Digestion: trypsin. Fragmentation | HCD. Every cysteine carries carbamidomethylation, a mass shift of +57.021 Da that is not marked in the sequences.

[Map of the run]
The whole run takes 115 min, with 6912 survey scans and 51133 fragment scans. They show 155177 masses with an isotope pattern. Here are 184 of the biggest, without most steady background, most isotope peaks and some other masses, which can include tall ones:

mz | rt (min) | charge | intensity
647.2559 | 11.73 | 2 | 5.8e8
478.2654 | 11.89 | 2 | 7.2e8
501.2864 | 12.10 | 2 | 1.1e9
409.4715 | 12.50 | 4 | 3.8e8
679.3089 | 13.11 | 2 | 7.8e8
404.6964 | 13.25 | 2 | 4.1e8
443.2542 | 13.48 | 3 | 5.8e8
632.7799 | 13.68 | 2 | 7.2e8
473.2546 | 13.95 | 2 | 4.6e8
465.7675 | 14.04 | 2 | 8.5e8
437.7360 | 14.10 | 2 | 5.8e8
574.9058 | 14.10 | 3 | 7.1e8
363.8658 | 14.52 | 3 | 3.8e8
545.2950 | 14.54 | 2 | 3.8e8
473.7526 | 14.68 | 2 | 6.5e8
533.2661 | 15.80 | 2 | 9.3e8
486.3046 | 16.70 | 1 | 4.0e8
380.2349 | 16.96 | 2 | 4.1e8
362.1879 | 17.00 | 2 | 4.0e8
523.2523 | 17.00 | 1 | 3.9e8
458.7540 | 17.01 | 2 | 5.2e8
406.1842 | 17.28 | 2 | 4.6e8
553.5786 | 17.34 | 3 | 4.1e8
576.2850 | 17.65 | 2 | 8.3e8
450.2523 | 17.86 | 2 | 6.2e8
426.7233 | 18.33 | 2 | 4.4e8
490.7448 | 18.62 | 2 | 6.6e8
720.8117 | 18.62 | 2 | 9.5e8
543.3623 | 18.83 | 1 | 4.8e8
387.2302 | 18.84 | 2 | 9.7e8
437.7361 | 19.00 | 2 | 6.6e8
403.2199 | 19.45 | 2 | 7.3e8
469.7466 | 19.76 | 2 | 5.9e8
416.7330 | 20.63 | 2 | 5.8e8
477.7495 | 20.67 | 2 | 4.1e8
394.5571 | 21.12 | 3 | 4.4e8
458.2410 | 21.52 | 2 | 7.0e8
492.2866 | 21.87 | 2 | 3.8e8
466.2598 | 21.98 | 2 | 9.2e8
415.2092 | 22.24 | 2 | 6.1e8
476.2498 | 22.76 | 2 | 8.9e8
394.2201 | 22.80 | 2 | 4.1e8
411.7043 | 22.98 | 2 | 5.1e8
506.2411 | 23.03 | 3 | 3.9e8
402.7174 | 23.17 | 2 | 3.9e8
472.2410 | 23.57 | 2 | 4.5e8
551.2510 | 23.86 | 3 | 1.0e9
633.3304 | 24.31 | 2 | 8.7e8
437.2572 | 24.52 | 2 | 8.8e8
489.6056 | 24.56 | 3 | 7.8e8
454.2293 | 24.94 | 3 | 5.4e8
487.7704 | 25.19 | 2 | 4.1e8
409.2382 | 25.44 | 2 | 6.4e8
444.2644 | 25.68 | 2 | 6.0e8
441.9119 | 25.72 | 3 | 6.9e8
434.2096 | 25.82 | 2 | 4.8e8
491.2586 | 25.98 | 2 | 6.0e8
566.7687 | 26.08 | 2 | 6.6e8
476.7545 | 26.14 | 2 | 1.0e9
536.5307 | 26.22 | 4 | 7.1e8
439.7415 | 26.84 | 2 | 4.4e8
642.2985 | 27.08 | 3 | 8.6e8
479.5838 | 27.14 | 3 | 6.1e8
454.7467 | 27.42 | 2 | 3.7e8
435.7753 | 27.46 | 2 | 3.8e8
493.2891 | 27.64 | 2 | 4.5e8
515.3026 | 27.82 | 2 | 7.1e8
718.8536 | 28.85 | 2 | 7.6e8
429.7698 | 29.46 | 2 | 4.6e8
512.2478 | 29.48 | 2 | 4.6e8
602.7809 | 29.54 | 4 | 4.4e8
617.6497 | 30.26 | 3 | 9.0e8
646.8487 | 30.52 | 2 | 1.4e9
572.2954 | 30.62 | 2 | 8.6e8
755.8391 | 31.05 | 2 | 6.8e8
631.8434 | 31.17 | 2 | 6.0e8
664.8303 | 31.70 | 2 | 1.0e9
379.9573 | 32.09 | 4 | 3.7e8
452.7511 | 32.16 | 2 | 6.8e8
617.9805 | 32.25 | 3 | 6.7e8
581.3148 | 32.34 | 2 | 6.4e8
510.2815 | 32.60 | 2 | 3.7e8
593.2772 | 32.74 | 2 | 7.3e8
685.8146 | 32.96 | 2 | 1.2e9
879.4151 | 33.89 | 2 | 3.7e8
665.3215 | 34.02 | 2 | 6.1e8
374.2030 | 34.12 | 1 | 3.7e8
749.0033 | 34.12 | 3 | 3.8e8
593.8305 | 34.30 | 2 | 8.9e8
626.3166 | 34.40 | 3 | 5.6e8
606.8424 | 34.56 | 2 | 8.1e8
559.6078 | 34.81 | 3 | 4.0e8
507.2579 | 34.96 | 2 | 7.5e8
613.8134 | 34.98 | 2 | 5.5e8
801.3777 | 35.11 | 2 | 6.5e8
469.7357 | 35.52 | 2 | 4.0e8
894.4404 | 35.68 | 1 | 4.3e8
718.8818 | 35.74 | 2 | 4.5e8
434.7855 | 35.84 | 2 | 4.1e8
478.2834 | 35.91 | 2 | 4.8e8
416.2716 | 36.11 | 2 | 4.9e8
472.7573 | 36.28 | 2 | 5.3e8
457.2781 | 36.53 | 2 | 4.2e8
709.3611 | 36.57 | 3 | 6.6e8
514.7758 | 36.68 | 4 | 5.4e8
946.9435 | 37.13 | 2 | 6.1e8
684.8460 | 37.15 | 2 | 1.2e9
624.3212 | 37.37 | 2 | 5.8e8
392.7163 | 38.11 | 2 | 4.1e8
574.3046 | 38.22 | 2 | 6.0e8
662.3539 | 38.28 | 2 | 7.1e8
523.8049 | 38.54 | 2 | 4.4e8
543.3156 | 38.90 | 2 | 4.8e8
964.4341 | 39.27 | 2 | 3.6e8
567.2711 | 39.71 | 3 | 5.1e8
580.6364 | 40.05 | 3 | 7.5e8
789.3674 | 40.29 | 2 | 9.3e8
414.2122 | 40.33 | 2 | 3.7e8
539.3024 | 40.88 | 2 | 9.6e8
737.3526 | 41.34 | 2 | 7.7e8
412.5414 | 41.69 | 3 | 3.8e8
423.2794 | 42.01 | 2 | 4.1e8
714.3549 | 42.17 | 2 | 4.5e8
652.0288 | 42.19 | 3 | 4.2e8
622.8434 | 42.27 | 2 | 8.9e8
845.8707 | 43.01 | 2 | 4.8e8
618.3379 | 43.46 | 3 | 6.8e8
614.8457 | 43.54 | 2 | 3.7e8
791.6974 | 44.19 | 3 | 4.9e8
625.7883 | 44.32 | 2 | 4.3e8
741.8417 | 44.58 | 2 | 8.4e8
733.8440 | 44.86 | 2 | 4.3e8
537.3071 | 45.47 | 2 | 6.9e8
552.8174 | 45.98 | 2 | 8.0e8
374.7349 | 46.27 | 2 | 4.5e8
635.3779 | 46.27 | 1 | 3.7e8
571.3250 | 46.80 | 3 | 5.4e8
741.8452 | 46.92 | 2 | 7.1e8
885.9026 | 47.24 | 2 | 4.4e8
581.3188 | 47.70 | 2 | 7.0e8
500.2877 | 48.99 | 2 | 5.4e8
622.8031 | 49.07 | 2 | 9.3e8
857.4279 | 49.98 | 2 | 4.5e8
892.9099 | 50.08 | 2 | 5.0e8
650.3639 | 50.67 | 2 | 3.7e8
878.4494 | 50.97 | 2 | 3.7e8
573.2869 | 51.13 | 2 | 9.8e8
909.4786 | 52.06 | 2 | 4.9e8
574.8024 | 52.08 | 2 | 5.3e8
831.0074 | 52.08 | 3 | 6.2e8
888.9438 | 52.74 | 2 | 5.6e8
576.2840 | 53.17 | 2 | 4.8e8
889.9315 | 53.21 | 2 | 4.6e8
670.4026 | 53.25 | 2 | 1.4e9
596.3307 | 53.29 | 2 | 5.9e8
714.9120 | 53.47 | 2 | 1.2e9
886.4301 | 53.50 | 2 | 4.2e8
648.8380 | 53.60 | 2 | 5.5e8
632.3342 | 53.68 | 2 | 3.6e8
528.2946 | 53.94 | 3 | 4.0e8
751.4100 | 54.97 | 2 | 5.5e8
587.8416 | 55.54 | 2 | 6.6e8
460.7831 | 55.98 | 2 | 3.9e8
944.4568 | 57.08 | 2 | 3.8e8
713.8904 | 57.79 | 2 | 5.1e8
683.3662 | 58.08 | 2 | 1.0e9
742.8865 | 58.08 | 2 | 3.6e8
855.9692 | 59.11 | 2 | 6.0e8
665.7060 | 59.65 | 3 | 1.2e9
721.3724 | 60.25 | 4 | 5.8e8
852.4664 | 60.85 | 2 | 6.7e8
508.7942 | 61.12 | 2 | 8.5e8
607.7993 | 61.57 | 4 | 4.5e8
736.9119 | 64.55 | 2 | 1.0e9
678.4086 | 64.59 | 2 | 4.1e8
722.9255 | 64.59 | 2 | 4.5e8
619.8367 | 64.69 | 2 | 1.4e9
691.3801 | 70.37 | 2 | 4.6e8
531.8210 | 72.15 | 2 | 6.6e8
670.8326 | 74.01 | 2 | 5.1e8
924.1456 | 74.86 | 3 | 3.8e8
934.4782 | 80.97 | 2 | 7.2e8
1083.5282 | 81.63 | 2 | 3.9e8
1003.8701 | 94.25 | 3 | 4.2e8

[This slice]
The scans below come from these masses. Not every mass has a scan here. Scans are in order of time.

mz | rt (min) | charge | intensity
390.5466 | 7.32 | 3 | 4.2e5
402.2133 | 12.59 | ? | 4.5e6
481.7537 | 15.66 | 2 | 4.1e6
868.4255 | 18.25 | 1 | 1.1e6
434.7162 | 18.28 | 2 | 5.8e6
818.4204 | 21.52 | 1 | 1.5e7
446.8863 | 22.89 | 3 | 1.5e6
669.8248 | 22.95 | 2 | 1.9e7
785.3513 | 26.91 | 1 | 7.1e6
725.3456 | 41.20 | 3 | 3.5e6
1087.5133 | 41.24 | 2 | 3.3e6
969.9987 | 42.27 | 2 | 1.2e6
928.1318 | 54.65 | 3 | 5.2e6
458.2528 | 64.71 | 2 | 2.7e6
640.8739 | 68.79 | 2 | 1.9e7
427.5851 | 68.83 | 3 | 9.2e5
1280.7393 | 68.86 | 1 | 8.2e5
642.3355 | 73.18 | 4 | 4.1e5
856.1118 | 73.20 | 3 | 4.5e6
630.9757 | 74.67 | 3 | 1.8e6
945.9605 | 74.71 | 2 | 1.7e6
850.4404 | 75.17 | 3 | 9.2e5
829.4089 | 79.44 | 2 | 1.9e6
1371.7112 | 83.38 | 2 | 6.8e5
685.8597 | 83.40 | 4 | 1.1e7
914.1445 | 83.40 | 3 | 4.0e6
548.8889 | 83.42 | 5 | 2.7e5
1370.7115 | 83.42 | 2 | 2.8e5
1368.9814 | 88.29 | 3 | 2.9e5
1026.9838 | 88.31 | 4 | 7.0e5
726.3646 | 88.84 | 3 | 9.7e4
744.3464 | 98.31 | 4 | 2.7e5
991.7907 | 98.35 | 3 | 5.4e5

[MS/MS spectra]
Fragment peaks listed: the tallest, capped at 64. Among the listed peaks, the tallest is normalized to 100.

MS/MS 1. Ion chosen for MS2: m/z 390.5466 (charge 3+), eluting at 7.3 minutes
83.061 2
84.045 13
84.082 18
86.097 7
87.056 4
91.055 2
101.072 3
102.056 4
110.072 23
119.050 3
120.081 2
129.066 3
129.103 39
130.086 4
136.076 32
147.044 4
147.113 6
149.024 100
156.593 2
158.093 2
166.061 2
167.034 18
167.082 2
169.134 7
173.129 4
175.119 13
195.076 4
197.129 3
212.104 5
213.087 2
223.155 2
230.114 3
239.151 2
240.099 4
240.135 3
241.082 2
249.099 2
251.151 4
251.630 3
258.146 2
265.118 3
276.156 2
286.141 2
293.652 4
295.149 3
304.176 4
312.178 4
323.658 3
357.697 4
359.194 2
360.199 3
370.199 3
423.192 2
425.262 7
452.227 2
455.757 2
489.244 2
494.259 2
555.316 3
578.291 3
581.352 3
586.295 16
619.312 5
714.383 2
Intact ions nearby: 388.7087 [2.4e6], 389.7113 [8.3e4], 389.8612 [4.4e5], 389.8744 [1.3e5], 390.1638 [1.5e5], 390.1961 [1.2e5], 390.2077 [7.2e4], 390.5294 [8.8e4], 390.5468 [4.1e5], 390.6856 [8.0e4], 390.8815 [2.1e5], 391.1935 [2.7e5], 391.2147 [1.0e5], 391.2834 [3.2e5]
Potential peptides:
1. HLHNSGVIHR (90%)
Annotated peaks:
y1 175.119
y2 312.178
y2^2 156.593
y3 425.262
y5 581.352
b2 251.151
b4^2 251.630
b5^2 295.149
b6^2 323.658
y1-NH3 158.093
b3-H2O 370.199
b5-H2O^2 286.141
a2 223.155
immonium L/I 86.097
immonium N 87.056
immonium H 110.072

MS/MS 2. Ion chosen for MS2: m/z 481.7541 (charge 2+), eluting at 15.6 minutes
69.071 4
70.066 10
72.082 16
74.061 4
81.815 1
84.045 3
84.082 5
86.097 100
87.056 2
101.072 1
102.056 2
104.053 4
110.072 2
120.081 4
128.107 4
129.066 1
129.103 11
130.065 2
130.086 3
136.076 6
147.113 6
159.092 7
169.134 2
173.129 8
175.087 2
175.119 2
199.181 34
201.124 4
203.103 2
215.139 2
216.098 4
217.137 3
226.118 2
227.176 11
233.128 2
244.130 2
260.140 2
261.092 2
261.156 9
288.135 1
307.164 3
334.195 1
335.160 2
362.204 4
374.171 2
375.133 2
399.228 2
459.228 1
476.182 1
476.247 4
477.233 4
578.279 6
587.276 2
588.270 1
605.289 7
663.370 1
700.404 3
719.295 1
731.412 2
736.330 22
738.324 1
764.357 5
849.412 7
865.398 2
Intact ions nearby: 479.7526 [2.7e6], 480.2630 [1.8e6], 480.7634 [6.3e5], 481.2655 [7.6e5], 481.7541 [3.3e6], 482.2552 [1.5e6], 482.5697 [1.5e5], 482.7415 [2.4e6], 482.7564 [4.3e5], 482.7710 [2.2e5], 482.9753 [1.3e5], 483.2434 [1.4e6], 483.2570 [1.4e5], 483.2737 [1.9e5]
Potential peptides:
1. ILMENTNK (99%)
Annotated peaks:
y1 147.113
y2 261.156
y3 362.204
y4 476.247
y5 605.289
y6 736.330
y7 849.412
b2 227.176
y1-H2O 129.103
y1-NH3 130.086
y2-NH3 244.130
y5-H2O 587.276
a2 199.181
internal NT 216.098
internal ME 261.092
internal MEN 375.133
internal MENT 476.182
immonium T 74.061
immonium E-H2O 84.045
immonium K-NH3 84.082
immonium L/I 86.097
immonium N 87.056
immonium E 102.056
immonium M 104.053

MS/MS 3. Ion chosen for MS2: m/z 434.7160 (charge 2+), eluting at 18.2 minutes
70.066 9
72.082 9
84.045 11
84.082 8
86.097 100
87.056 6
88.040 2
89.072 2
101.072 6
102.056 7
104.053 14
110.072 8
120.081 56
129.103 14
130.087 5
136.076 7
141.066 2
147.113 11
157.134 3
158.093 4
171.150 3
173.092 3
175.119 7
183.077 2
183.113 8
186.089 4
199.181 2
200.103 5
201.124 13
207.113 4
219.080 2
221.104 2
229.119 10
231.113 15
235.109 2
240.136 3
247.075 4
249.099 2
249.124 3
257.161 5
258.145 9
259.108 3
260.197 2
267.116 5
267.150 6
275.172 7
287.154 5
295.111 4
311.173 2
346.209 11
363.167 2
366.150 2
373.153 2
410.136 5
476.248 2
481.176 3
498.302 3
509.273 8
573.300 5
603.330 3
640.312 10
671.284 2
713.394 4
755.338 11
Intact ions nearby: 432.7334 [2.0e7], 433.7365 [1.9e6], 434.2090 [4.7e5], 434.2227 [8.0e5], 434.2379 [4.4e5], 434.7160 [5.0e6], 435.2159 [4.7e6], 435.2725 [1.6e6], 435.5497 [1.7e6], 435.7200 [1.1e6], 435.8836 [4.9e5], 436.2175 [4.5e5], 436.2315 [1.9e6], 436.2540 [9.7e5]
Potential peptides:
1. LDMYAQK (99%)
Annotated peaks:
y1 147.113
y2 275.172
y3 346.209
y4 509.273
y5 640.312
y6 755.338
b2 229.119
y1-H2O 129.103
y1-NH3 130.087
y2-H2O 257.161
y2-NH3 258.145
a2 201.124
internal AQ 200.103
internal YA-CO 207.113
internal DM-CO 219.080
internal YA 235.109
internal DM 247.075
internal MY-CO 267.116
internal MY 295.111
internal YAQ 363.167
internal MYA 366.150
internal DMY 410.136
internal DMYA 481.176
immonium Q-NH3 84.045
immonium K-NH3 84.082
immonium L/I 86.097
immonium D 88.040
immonium Q 101.072
immonium M 104.053
immonium Y 136.076

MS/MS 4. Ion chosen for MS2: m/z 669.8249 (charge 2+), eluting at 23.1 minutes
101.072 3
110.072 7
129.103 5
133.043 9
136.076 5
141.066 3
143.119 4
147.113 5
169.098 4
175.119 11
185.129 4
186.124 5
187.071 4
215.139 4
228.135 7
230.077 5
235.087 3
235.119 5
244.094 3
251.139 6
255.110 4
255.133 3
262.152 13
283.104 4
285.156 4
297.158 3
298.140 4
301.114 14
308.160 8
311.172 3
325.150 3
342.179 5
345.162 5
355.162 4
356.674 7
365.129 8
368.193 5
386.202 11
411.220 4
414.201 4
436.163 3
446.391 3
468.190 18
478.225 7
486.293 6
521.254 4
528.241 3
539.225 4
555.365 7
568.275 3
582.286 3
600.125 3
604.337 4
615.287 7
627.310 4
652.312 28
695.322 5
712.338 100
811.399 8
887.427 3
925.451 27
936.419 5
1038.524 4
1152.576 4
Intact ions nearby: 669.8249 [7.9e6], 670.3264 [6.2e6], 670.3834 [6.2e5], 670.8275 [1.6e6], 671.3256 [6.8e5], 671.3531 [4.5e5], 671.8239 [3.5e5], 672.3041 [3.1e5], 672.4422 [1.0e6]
Potential peptides:
1. ADGGINVPHSESR (99%)
Annotated peaks:
y1 175.119
y2 262.152
y4 478.225
y5 615.287
y6 712.338
y6^2 356.674
y7 811.399
y8 925.451
y9 1038.524
y11 1152.576
b2 187.071
b3 244.094
b4 301.114
b5 414.201
b6 528.241
b7 627.310
y6-NH3 695.322
y11-NH3^2 568.275
b4-H2O 283.104
a5 386.202
internal IN 228.135
internal DGG 230.077
internal PH 235.119
internal GIN 285.156
internal NVP 311.172
internal GGIN 342.179
immonium H 110.072

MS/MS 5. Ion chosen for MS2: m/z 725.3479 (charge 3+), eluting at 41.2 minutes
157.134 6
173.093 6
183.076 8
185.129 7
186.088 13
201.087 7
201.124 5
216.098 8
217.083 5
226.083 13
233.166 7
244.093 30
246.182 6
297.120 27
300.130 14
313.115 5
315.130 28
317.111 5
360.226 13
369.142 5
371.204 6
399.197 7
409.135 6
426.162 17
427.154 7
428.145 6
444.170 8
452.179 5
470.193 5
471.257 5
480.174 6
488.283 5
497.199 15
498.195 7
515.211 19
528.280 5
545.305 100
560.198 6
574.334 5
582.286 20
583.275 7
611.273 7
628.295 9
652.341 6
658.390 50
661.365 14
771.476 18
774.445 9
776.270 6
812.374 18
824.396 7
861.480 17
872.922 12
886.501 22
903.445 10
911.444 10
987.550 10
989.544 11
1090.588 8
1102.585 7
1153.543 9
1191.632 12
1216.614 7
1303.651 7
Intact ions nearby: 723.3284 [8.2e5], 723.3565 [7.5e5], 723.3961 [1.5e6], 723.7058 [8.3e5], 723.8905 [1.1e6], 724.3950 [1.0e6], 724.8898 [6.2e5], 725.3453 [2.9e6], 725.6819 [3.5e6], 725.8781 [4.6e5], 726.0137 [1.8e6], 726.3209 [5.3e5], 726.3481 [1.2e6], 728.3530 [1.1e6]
Potential peptides:
1. EANEAIDQSNDTDLLGQNVK (99%)
Annotated peaks:
y2 246.182
y3 360.226
y4 488.283
y5 545.305
y6 658.390
y7 771.476
y8 886.501
y9 987.550
y10 1102.585
y11 1216.614
y12 1303.651
b2 201.087
b3 315.130
b4 444.170
b5 515.211
b6 628.295
y4-NH3 471.257
y5-NH3 528.280
b2-H2O 183.076
b3-H2O 297.120
b4-H2O 426.162
b5-H2O 497.199
b6-NH3 611.273
a2 173.093
internal AI-CO 157.134
internal AI 185.129
internal AN 186.088
internal QS 216.098
internal DT 217.083
internal NE-H2O 226.083
internal NE 244.093
internal GQN 300.130
internal SND 317.111
internal GQNV 399.197

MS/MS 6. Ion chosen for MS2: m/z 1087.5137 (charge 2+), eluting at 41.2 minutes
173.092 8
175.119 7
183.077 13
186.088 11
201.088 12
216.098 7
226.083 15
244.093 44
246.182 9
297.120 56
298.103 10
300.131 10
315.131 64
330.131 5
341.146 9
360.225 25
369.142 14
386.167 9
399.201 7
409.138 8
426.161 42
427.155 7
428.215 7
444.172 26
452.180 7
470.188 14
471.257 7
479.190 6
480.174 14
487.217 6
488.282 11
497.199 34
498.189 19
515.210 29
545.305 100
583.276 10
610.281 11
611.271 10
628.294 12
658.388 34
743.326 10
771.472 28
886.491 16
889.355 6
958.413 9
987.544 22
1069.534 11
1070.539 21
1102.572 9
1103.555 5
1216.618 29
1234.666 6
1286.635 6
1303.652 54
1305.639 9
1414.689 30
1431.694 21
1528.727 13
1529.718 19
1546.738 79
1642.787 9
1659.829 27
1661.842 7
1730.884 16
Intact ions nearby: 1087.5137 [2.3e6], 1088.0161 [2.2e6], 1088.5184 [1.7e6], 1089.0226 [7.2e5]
The same neutral mass as scan 5, in a different charge state and at about the same time. Shared peaks include scan 5's y5, y6, y7, y8, y9, y10, y11 and y12.
Potential peptides:
1. EANEAIDQSNDTDLLGQNVK (99%)
Annotated peaks:
y2 246.182
y3 360.225
y4 488.282
y5 545.305
y6 658.388
y7 771.472
y8 886.491
y9 987.544
y10 1102.572
y11 1216.618
y12 1303.652
y14 1546.738
y15 1659.829
b2 201.088
b3 315.131
b4 444.172
b5 515.210
b6 628.294
b7 743.326
b9 958.413
y4-NH3 471.257
y12-NH3 1286.635
y13-NH3 1414.689
y14-H2O 1528.727
y14-NH3 1529.718
y15-NH3 1642.787
b2-H2O 183.077
b3-H2O 297.120
b3-NH3 298.103
b4-H2O 426.161
b5-H2O 497.199
b5-NH3 498.189
b6-H2O 610.281
b6-NH3 611.271
a2 173.092
a5 487.217
internal AN 186.088
internal QS 216.098
internal NE-H2O 226.083
internal NE 244.093
internal GQN 300.131
internal ANEA 386.167
internal GQNV 399.201
internal NEAI 428.215

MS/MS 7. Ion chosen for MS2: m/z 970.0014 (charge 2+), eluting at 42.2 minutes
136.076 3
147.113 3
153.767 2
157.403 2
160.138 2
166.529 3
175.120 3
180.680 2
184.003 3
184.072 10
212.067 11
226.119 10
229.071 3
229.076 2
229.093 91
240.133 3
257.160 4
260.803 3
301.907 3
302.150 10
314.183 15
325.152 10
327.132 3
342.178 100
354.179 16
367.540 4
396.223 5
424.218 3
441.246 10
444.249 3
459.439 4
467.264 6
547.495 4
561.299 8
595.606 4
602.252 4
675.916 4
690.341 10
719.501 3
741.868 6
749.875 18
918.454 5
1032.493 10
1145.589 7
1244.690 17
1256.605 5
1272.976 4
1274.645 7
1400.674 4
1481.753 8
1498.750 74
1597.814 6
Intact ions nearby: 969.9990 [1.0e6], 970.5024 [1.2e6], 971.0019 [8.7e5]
Potential peptides:
1. NNIVPQQLNEVENTAQK (99%)
Annotated peaks:
y1 147.113
y5 561.299
y6 690.341
y8 918.454
y9 1032.493
y10 1145.589
y13 1498.750
y13^2 749.875
y14 1597.814
b2 229.093
b3 342.178
b4 441.246
y2-H2O 257.160
y11-NH3 1256.605
b2-NH3 212.067
b3-NH3 325.152
b4-NH3 424.218
a3 314.183
internal PQ 226.119
internal PQQ 354.179
internal PQQL 467.264

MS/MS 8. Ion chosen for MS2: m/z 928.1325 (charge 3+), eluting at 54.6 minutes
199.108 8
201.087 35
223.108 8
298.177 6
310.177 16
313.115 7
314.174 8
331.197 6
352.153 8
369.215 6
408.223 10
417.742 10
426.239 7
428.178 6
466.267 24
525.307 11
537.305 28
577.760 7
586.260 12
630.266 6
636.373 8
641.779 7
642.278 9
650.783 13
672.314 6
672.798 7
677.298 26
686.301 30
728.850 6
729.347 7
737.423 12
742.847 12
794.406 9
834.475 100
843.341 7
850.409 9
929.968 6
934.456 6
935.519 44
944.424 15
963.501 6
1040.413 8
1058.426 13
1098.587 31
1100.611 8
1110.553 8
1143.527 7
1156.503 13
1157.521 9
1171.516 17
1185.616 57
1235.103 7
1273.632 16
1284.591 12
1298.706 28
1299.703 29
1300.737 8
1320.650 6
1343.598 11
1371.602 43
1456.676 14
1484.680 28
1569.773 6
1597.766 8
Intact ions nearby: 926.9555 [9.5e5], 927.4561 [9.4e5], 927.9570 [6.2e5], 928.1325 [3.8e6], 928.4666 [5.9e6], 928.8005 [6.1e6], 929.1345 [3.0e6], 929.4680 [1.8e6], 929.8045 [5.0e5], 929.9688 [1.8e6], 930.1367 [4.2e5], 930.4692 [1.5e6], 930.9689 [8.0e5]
Potential peptides:
1. AEIGCQERPDGSAILSYTPTVAGVYK (99%)
Annotated peaks:
y2 310.177
y4 466.267
y5 537.305
y6 636.373
y7 737.423
y7^2 369.215
y8 834.475
y8^2 417.742
y9 935.519
y10 1098.587
y11 1185.616
y12 1298.706
y23^2 1235.103
b2 201.087
b3 314.174
b8 944.424
b10 1156.503
b12^2 650.783
b13 1371.602
b13^2 686.301
b14 1484.680
b14^2 742.847
b15 1597.766
b12-H2O^2 641.779
b12-NH3^2 642.278
b13-H2O^2 677.298
a13 1343.598
a15 1569.773
internal TP 199.108
internal PTV 298.177
internal SYT 352.153
internal PTVAG 426.239
internal PDGSA 428.178
internal PTVAGV 525.307
y12 M+1 1299.703

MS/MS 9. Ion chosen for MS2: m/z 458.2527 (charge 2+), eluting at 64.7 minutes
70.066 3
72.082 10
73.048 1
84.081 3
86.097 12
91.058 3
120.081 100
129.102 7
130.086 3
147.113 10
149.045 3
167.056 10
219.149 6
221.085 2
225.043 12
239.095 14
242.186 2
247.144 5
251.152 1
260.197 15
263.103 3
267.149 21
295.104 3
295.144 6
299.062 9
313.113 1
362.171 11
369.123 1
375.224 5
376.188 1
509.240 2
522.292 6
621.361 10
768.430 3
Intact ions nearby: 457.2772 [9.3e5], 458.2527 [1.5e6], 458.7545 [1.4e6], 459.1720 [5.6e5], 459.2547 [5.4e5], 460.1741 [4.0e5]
Potential peptides:
1. FFVFDLK (99%)
Annotated peaks:
y1 147.113
y2 260.197
y3 375.224
y4 522.292
y5 621.361
y6 768.430
b2 295.144
y1-H2O 129.102
y1-NH3 130.086
y2-H2O 242.186
a2 267.149
internal FV-CO 219.149
internal FV 247.144
internal FD 263.103
internal VFD 362.171
internal FDL 376.188
internal FVFD 509.240
immonium V 72.082
immonium K-NH3 84.081
immonium L/I 86.097
immonium F 120.081

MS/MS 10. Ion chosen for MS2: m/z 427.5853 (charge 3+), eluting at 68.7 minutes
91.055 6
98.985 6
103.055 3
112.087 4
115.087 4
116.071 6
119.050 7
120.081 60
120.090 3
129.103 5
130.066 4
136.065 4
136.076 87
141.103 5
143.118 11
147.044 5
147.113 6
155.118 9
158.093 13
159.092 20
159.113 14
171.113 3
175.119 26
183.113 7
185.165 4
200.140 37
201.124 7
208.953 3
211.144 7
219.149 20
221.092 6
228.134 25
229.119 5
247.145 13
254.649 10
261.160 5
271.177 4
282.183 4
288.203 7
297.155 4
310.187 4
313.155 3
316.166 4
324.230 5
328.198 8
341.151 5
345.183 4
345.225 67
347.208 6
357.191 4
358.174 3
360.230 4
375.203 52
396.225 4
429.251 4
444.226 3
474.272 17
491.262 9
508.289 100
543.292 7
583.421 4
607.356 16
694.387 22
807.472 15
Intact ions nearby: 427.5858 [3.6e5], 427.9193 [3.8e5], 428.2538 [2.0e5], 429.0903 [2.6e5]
Potential peptides:
1. NLFVISVYGIR (99%)
Annotated peaks:
y1 175.119
y2 288.203
y3 345.225
y4 508.289
y4^2 254.649
y5 607.356
y6 694.387
y7 807.472
b2 228.134
b3 375.203
b4 474.272
y1-NH3 158.093
y2-NH3 271.177
y3-NH3 328.198
y4-NH3 491.262
b3-H2O 357.191
b3-NH3 358.174
a2 200.140
a3 347.208
internal GI-CO 143.118
internal GI 171.113
internal IS-H2O 183.113
internal IS 201.124
internal FV-CO 219.149
internal YG 221.092
internal FV 247.145
internal LF 261.160
internal LFV 360.230
immonium R-NH3 112.087
immonium F 120.081
immonium Y 136.076

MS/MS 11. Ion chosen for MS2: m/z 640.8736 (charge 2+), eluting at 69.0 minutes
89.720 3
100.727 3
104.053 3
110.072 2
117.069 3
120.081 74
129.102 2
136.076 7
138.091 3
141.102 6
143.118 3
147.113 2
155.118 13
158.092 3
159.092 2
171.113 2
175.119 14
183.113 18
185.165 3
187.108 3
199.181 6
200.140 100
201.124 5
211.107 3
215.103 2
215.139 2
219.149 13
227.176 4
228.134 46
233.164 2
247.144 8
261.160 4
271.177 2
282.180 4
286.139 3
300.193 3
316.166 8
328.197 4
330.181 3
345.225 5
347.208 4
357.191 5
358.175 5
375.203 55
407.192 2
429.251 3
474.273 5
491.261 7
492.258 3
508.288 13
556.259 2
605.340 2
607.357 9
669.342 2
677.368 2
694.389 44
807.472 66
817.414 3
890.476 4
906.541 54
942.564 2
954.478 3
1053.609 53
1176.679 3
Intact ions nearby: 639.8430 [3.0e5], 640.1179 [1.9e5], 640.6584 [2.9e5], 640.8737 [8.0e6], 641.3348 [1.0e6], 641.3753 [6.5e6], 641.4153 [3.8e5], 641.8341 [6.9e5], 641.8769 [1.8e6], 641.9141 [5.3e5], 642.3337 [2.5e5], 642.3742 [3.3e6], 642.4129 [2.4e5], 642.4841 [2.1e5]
Same neutral mass as scan 10, in a different charge state and at about the same time. The peaks in common include scan 10's b3, b4, y1, y3, y4, y5, y6 and y7.
Potential peptides:
1. NLFVISVYGIR (99%)
Annotated peaks:
y1 175.119
y3 345.225
y4 508.288
y5 607.357
y6 694.389
y7 807.472
y8 906.541
y9 1053.609
b2 228.134
b3 375.203
b4 474.273
y1-NH3 158.092
y2-NH3 271.177
y3-NH3 328.197
y4-NH3 491.261
y6-NH3 677.368
b2-NH3 211.107
b3-H2O 357.191
b3-NH3 358.175
a2 200.140
a3 347.208
internal GI-CO 143.118
internal GI 171.113
internal IS-H2O 183.113
internal SV 187.108
internal IS 201.124
internal FV-CO 219.149
internal LF-CO 233.164
internal FV 247.144
internal LF 261.160
internal VIS-H2O 282.180
internal VIS 300.193
internal SVYG 407.192
immonium F 120.081
immonium Y 136.076

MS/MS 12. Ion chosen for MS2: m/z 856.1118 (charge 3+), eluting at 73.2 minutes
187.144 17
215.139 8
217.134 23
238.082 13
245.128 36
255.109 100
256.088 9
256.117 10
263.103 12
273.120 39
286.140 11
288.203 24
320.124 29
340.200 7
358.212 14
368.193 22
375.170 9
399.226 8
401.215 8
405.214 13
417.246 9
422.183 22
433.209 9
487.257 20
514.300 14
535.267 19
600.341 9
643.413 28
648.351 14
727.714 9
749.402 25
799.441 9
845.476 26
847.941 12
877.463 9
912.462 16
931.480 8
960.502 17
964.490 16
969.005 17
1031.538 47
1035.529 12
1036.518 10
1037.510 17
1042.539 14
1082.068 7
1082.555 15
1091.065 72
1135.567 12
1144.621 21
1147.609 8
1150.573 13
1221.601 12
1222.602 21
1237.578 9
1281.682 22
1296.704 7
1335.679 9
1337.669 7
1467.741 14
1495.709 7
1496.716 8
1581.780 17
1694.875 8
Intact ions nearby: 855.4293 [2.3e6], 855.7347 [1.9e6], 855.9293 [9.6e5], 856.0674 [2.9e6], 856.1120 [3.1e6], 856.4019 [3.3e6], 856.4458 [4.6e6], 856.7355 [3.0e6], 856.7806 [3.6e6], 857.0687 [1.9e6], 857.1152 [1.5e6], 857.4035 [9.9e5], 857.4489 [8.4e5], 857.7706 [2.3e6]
Potential peptides:
1. NGTLPFIELNGEHIADSDLIEIR (99%)
Annotated peaks:
y2 288.203
y3 417.246
y5 643.413
y7 845.476
y8 960.502
y9 1031.538
y10 1144.621
y11 1281.682
y13 1467.741
y14 1581.780
y15 1694.875
y15^2 847.941
y16^2 912.462
y17^2 969.005
y18^2 1042.539
y19^2 1091.065
y20^2 1147.609
b3 273.120
y19-H2O^2 1082.068
b3-H2O 255.109
b4-H2O 368.193
b10-NH3 1082.555
a3 245.128
internal LPF 358.212
internal PFIE 487.257
internal PFIEL 600.341
Another precursor seems to contribute: TICLSGFMGIDLPER (2+, m/z 854.93): b2 215.139, b3 375.170, y3 401.215, y4 514.300, y11 1221.601

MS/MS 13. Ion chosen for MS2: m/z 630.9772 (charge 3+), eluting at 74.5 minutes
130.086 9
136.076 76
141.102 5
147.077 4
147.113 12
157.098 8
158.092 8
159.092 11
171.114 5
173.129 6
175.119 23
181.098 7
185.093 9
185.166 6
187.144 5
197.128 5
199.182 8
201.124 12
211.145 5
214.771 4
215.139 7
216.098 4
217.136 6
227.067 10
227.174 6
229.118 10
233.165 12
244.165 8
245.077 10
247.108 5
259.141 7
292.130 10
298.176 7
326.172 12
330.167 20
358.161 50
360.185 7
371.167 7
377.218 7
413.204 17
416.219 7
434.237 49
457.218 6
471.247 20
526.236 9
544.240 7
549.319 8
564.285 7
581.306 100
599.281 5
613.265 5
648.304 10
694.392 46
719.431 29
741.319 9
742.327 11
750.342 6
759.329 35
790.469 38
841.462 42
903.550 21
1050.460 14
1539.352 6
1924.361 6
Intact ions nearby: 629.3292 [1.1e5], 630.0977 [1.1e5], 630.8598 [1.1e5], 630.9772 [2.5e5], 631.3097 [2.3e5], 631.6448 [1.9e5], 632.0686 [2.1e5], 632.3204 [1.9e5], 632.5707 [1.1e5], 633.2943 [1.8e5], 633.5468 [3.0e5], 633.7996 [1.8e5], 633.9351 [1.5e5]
Potential peptides:
1. SPLDMSQYQFLFGTTR (99%)
Annotated peaks:
y1 175.119
y3 377.218
y4 434.237
y5 581.306
y6 694.392
y7 841.462
b2 185.093
b3 298.176
b4 413.204
b5 544.240
b7 759.329
b9 1050.460
y1-NH3 158.092
y2-NH3 259.141
y3-NH3 360.185
y5-NH3 564.285
b5-H2O 526.236
b6-H2O 613.265
b7-H2O 741.319
a2 157.098
internal LD-CO 201.124
internal PL 211.145
internal SQ 216.098
internal LD 229.118
internal QY 292.130
internal PLD 326.172
immonium Y 136.076

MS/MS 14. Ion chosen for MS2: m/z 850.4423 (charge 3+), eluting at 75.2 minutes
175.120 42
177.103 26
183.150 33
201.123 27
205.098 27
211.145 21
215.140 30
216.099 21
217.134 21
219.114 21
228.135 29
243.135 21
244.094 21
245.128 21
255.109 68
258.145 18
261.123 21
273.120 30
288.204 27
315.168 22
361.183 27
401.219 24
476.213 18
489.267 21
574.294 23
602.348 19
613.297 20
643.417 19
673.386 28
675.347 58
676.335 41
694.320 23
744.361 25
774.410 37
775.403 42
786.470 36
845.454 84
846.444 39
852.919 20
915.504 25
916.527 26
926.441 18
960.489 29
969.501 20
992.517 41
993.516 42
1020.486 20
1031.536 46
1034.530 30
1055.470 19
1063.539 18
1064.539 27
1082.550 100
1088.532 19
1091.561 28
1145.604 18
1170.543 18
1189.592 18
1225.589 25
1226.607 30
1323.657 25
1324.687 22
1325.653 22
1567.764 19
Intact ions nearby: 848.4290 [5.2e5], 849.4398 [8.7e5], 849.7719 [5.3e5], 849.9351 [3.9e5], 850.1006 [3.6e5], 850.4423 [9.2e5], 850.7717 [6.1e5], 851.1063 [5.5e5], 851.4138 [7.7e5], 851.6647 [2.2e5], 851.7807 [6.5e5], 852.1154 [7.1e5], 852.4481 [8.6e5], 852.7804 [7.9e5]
Potential peptides: no confident match

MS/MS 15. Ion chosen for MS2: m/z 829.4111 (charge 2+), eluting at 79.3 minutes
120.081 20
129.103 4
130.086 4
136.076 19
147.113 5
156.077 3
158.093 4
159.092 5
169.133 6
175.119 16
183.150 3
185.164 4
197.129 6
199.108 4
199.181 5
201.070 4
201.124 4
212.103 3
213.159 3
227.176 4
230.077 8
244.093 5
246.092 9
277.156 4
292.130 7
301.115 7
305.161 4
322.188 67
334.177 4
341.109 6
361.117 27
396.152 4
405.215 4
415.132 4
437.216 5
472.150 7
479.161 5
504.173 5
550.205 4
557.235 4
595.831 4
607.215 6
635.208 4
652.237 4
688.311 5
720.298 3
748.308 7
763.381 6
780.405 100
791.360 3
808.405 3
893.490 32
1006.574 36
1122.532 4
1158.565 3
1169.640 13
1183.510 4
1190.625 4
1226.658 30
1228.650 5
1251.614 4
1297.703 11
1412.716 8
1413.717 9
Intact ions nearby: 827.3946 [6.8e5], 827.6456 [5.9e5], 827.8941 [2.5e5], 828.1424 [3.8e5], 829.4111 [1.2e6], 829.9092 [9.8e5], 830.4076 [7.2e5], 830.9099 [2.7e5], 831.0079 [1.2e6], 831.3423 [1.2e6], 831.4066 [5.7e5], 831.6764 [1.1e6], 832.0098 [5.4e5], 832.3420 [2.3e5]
Potential peptides:
1. MNDAGYLIPVFDFR (99%)
Annotated peaks:
y1 175.119
y2 322.188
y3 437.216
y6 780.405
y7 893.490
y8 1006.574
y9 1169.640
y10 1226.658
y11 1297.703
y12 1412.716
b2 246.092
b3 361.117
b6 652.237
y1-NH3 158.093
y2-NH3 305.161
y6-NH3 763.381
b4-NH3 415.132
b5-NH3 472.150
b6-NH3 635.208
internal PV-CO 169.133
internal PV 197.129
internal LI-CO 199.181
internal LI 227.176
internal ND 230.077
internal DAG 244.093
internal YL 277.156
internal AGY 292.130
internal NDA 301.115
internal GYL 334.177
internal AGYL 405.215
immonium F 120.081
immonium Y 136.076
y12 M+1 1413.717

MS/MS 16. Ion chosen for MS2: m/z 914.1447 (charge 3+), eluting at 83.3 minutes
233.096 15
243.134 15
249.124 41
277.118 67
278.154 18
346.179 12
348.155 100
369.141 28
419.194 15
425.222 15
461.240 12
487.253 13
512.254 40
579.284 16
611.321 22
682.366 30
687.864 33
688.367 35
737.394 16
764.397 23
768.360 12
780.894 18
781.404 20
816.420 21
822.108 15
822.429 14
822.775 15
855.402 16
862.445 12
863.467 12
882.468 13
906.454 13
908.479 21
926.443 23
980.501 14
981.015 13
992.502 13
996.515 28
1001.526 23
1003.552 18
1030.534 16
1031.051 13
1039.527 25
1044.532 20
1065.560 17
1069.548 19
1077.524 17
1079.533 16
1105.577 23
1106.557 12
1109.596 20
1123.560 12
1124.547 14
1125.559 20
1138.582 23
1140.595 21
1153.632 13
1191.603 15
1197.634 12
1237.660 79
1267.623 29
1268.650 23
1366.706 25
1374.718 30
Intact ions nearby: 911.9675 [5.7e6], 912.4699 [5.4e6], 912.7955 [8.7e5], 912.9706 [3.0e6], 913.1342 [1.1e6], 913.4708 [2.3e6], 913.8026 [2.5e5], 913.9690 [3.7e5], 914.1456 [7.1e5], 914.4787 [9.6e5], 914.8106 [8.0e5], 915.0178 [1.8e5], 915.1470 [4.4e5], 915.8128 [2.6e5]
Potential peptides:
1. FEALAAHDALVEVHGALNTVAVSFMK (99%)
Annotated peaks:
y2 278.154
y3 425.222
y4 512.254
y5 611.321
y6 682.366
y8 882.468
y9 996.515
y10 1109.596
y12 1237.660
y13 1374.718
y13^2 687.864
y14^2 737.394
y20^2 1069.548
y22^2 1140.595
y24^3 822.108
b2 277.118
b3 348.155
b4 461.240
b8 855.402
b9 926.443
b10 1039.527
b11 1138.582
b12 1267.623
b13 1366.706
b15^2 780.894
b16^2 816.420
b19^2 980.501
b21^2 1065.560
y7-NH3 764.397
y19-NH3^2 992.502
b8-H2O^2 419.194
b22-NH3^2 1106.557
a2 249.124
precursor-NH3^3 908.479
y13^2 M+1 688.367

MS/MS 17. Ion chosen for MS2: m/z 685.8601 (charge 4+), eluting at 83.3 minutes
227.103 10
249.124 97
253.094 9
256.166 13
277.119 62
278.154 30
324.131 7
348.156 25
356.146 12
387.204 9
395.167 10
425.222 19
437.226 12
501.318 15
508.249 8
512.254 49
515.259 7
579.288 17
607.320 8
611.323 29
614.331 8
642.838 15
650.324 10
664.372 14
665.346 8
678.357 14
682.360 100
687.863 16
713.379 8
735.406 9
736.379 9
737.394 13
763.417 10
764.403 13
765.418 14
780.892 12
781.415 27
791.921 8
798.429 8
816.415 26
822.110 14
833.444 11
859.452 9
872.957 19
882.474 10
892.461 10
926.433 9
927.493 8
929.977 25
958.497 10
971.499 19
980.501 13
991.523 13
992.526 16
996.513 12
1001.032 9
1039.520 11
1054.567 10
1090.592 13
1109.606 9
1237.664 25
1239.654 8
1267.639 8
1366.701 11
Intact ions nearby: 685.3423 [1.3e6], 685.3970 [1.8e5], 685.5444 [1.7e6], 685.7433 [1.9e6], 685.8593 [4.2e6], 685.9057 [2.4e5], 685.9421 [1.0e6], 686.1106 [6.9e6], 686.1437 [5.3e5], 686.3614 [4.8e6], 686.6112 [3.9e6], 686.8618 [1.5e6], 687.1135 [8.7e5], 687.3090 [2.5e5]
The same neutral mass as scan 16, at another charge and at about the same time. The peaks in common include that scan's y6, y8, y9, y10, y12, y13^2, y14^2 and y24^3.
Potential peptides:
1. FEALAAHDALVEVHGALNTVAVSFMK (99%)
Annotated peaks:
y2 278.154
y3 425.222
y4 512.254
y5 611.323
y6 682.360
y8 882.474
y9 996.513
y10 1109.606
y12 1237.664
y13^2 687.863
y14^2 737.394
y19^2 1001.032
y20^3 713.379
y23^3 798.429
y24^3 822.110
b2 277.119
b3 348.156
b9 926.433
b10 1039.520
b12 1267.639
b13 1366.701
b15^2 780.892
b16^2 816.415
b17^2 872.957
b18^2 929.977
b19^2 980.501
y7-H2O 763.417
y7-NH3 764.403
y19-NH3^2 992.526
b19-H2O^2 971.499
a2 249.124
internal HD 253.094
internal ALA 256.166
internal AHD 324.131
internal AAHD 395.167

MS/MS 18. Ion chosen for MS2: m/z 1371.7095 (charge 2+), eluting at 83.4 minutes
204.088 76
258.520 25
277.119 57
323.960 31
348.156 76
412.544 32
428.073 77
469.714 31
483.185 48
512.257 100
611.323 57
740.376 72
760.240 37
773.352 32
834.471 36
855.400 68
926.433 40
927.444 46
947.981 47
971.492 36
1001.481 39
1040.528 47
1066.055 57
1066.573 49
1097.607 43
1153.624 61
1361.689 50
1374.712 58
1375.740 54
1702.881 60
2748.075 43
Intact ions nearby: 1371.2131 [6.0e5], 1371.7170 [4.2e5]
Potential peptides:
1. FEALAAHDALVEVHGALNTVAVSFMK as its M+2 isotope (55%)
2. FEALAAHDALVEVHGALN[Deamidated]TVAVSFMK as its M+1 isotope (35%)
The 1 Da shift has two readings: isotope or deamidation.
Annotated peaks, taking the likeliest candidate:
y4 512.257
y5 611.323
y13 1374.712
b2 277.119
b3 348.156
b7 740.376
b8 855.400
b9 926.433
b19-H2O^2 971.492
precursor-H2O^2 1361.689
b9 M+1 927.444

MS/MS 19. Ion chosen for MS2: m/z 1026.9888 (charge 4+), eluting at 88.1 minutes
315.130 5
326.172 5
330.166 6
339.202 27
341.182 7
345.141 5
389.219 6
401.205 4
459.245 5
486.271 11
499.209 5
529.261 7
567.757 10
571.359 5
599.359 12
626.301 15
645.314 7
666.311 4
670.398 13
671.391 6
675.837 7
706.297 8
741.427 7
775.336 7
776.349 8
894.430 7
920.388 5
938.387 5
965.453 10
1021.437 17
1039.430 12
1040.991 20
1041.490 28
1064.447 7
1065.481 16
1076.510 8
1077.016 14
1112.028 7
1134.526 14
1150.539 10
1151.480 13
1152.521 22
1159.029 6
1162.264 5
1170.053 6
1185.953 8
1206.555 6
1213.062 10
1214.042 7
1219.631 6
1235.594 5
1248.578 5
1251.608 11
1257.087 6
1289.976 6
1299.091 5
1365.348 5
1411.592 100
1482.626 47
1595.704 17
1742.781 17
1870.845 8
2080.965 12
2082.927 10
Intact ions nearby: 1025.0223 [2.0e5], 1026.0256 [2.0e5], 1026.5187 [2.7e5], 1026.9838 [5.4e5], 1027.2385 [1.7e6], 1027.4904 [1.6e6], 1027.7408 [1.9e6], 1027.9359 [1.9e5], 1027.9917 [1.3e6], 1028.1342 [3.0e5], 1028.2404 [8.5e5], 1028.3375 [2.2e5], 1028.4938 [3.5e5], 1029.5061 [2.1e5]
Potential peptides:
1. LTDAGAMDYTIVVSATASDAAPLQFLAPYSGCAMGEHFR (99%)
Annotated peaks:
y3 459.245
y5 645.314
y6 776.349
y9 1064.447
y10 1151.480
y12 1411.592
y12^2 706.297
y13 1482.626
y14 1595.704
y15 1742.781
y16 1870.845
y18 2080.965
y18^2 1040.991
y19^2 1076.510
y20^2 1112.028
y22^2 1213.062
y23^2 1248.578
y24^2 1299.091
y35^3 1235.594
b3 330.166
b4 401.205
b6 529.261
b8 775.336
b9 938.387
b10 1039.430
b11 1152.521
b12 1251.608
b9-H2O 920.388
b10-H2O 1021.437
b11-H2O 1134.526
internal DAGA 315.130
internal PLQ 339.202
internal TDAG 345.141
internal LQF 389.219
internal PLQF 486.271
internal PLQFL 599.359
y18^2 M+1 1041.490
y19^2 M+1 1077.016

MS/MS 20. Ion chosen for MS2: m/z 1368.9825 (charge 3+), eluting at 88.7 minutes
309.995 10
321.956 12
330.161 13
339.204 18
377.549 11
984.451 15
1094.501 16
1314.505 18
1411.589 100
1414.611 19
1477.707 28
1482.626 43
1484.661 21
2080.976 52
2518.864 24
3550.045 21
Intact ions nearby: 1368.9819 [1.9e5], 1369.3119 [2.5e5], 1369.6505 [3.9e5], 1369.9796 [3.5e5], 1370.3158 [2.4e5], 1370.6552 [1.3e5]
The same neutral mass as scan 19, at another charge. Shared peaks include scan 19's b3, y12, y13 and y18.
Potential peptides:
1. LTDAGAMDYTIVVSATASDAAPLQFLAPYSGCAMGEHFR (60%)
Annotated peaks:
y12 1411.589
y13 1482.626
y18 2080.976
b3 330.161
internal PLQ 339.204

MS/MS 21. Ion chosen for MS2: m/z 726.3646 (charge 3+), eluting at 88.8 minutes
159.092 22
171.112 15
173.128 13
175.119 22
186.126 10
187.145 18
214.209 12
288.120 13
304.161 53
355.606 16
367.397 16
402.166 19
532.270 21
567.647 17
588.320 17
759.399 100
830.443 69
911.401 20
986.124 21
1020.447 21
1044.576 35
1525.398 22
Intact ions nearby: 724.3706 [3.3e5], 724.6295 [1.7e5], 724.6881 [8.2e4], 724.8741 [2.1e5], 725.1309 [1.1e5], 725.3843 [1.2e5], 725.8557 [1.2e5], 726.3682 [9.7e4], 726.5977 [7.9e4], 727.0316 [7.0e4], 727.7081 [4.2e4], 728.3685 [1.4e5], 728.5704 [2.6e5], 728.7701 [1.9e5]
Potential peptides:
1. NTGELEDNFITLAGGLLDER (90%)
Annotated peaks:
y1 175.119
y2 304.161
y4 532.270
y7 759.399
y8 830.443
y10 1044.576
b4 402.166
b9 1020.447
internal GL 171.112
internal TGE 288.120

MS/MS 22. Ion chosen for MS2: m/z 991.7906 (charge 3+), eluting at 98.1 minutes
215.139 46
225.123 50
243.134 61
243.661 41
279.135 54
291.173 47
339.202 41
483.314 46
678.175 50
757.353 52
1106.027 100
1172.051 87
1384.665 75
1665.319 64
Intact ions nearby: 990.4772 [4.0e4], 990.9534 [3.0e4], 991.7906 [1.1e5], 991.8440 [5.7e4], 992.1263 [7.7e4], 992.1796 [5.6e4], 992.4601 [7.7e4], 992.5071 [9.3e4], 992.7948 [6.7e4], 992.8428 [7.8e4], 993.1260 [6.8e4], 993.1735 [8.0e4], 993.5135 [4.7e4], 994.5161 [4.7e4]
Potential peptides:
1. ELEEMMPGVEEMIADAVHSAAQVEETK (60%)
Annotated peaks:
y13 1384.665
y21^2 1106.027
b2 243.134
b2-H2O 225.123
a2 215.139

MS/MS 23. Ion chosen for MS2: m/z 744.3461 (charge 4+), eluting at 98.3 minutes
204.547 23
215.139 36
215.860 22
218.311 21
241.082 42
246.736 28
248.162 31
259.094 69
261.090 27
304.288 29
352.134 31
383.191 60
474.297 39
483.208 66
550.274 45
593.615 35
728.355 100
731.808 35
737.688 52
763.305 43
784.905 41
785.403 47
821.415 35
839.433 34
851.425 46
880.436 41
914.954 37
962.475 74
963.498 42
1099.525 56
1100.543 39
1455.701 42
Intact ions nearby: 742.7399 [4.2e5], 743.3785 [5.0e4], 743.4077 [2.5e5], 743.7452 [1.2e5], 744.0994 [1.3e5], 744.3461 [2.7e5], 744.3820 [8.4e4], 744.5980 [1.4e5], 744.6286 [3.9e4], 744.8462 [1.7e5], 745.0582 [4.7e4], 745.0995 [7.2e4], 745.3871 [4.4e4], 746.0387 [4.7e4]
Potential peptides:
1. ELEEMMPGVEEMIADAVHSAAQVEETK as its M+1 isotope (90%)
Annotated peaks:
y2 248.162
y9 962.475
y10 1099.525
y10^2 550.274
y14 1455.701
y14^2 728.355
y15^2 784.905
y17^2 914.954
y21^3 737.688
b6 763.305
b4-H2O 483.208
a2 215.139
internal EE-H2O 241.082
internal EE 259.094
internal EM 261.090
internal PGVE 383.191
y15^2 M+1 785.403

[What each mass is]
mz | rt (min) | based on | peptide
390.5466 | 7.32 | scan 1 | HLHNSGVIHR
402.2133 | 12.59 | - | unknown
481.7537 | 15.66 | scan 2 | ILMENTNK
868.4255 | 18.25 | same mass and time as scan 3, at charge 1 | LDMYAQK
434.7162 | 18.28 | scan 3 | LDMYAQK
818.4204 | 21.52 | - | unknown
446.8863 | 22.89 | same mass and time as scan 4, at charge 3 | ADGGINVPHSESR
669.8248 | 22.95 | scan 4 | ADGGINVPHSESR
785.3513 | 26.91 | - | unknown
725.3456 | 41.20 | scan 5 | EANEAIDQSNDTDLLGQNVK
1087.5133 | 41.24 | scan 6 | EANEAIDQSNDTDLLGQNVK
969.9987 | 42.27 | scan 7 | NNIVPQQLNEVENTAQK
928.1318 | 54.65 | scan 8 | AEIGCQERPDGSAILSYTPTVAGVYK
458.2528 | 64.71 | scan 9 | FFVFDLK
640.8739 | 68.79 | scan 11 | NLFVISVYGIR
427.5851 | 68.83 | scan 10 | NLFVISVYGIR
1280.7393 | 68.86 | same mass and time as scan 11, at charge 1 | NLFVISVYGIR
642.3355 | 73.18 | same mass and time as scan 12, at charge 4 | NGTLPFIELNGEHIADSDLIEIR
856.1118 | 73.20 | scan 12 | NGTLPFIELNGEHIADSDLIEIR
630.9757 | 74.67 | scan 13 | SPLDMSQYQFLFGTTR
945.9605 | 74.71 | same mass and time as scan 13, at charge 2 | SPLDMSQYQFLFGTTR
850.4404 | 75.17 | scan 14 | unknown
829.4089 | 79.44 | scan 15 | MNDAGYLIPVFDFR
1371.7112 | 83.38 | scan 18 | FEALAAHDALVEVHGALNTVAVSFMK as its M+2 isotope (uncertain)
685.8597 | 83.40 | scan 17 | FEALAAHDALVEVHGALNTVAVSFMK
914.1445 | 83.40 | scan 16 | FEALAAHDALVEVHGALNTVAVSFMK
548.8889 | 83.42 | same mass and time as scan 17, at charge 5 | FEALAAHDALVEVHGALNTVAVSFMK
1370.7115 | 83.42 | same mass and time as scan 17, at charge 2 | FEALAAHDALVEVHGALNTVAVSFMK
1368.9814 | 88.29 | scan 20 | LTDAGAMDYTIVVSATASDAAPLQFLAPYSGCAMGEHFR (uncertain)
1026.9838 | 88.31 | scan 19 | LTDAGAMDYTIVVSATASDAAPLQFLAPYSGCAMGEHFR
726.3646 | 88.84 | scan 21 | NTGELEDNFITLAGGLLDER
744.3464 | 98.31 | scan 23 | ELEEMMPGVEEMIADAVHSAAQVEETK as its M+1 isotope
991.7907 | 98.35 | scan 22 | ELEEMMPGVEEMIADAVHSAAQVEETK (uncertain)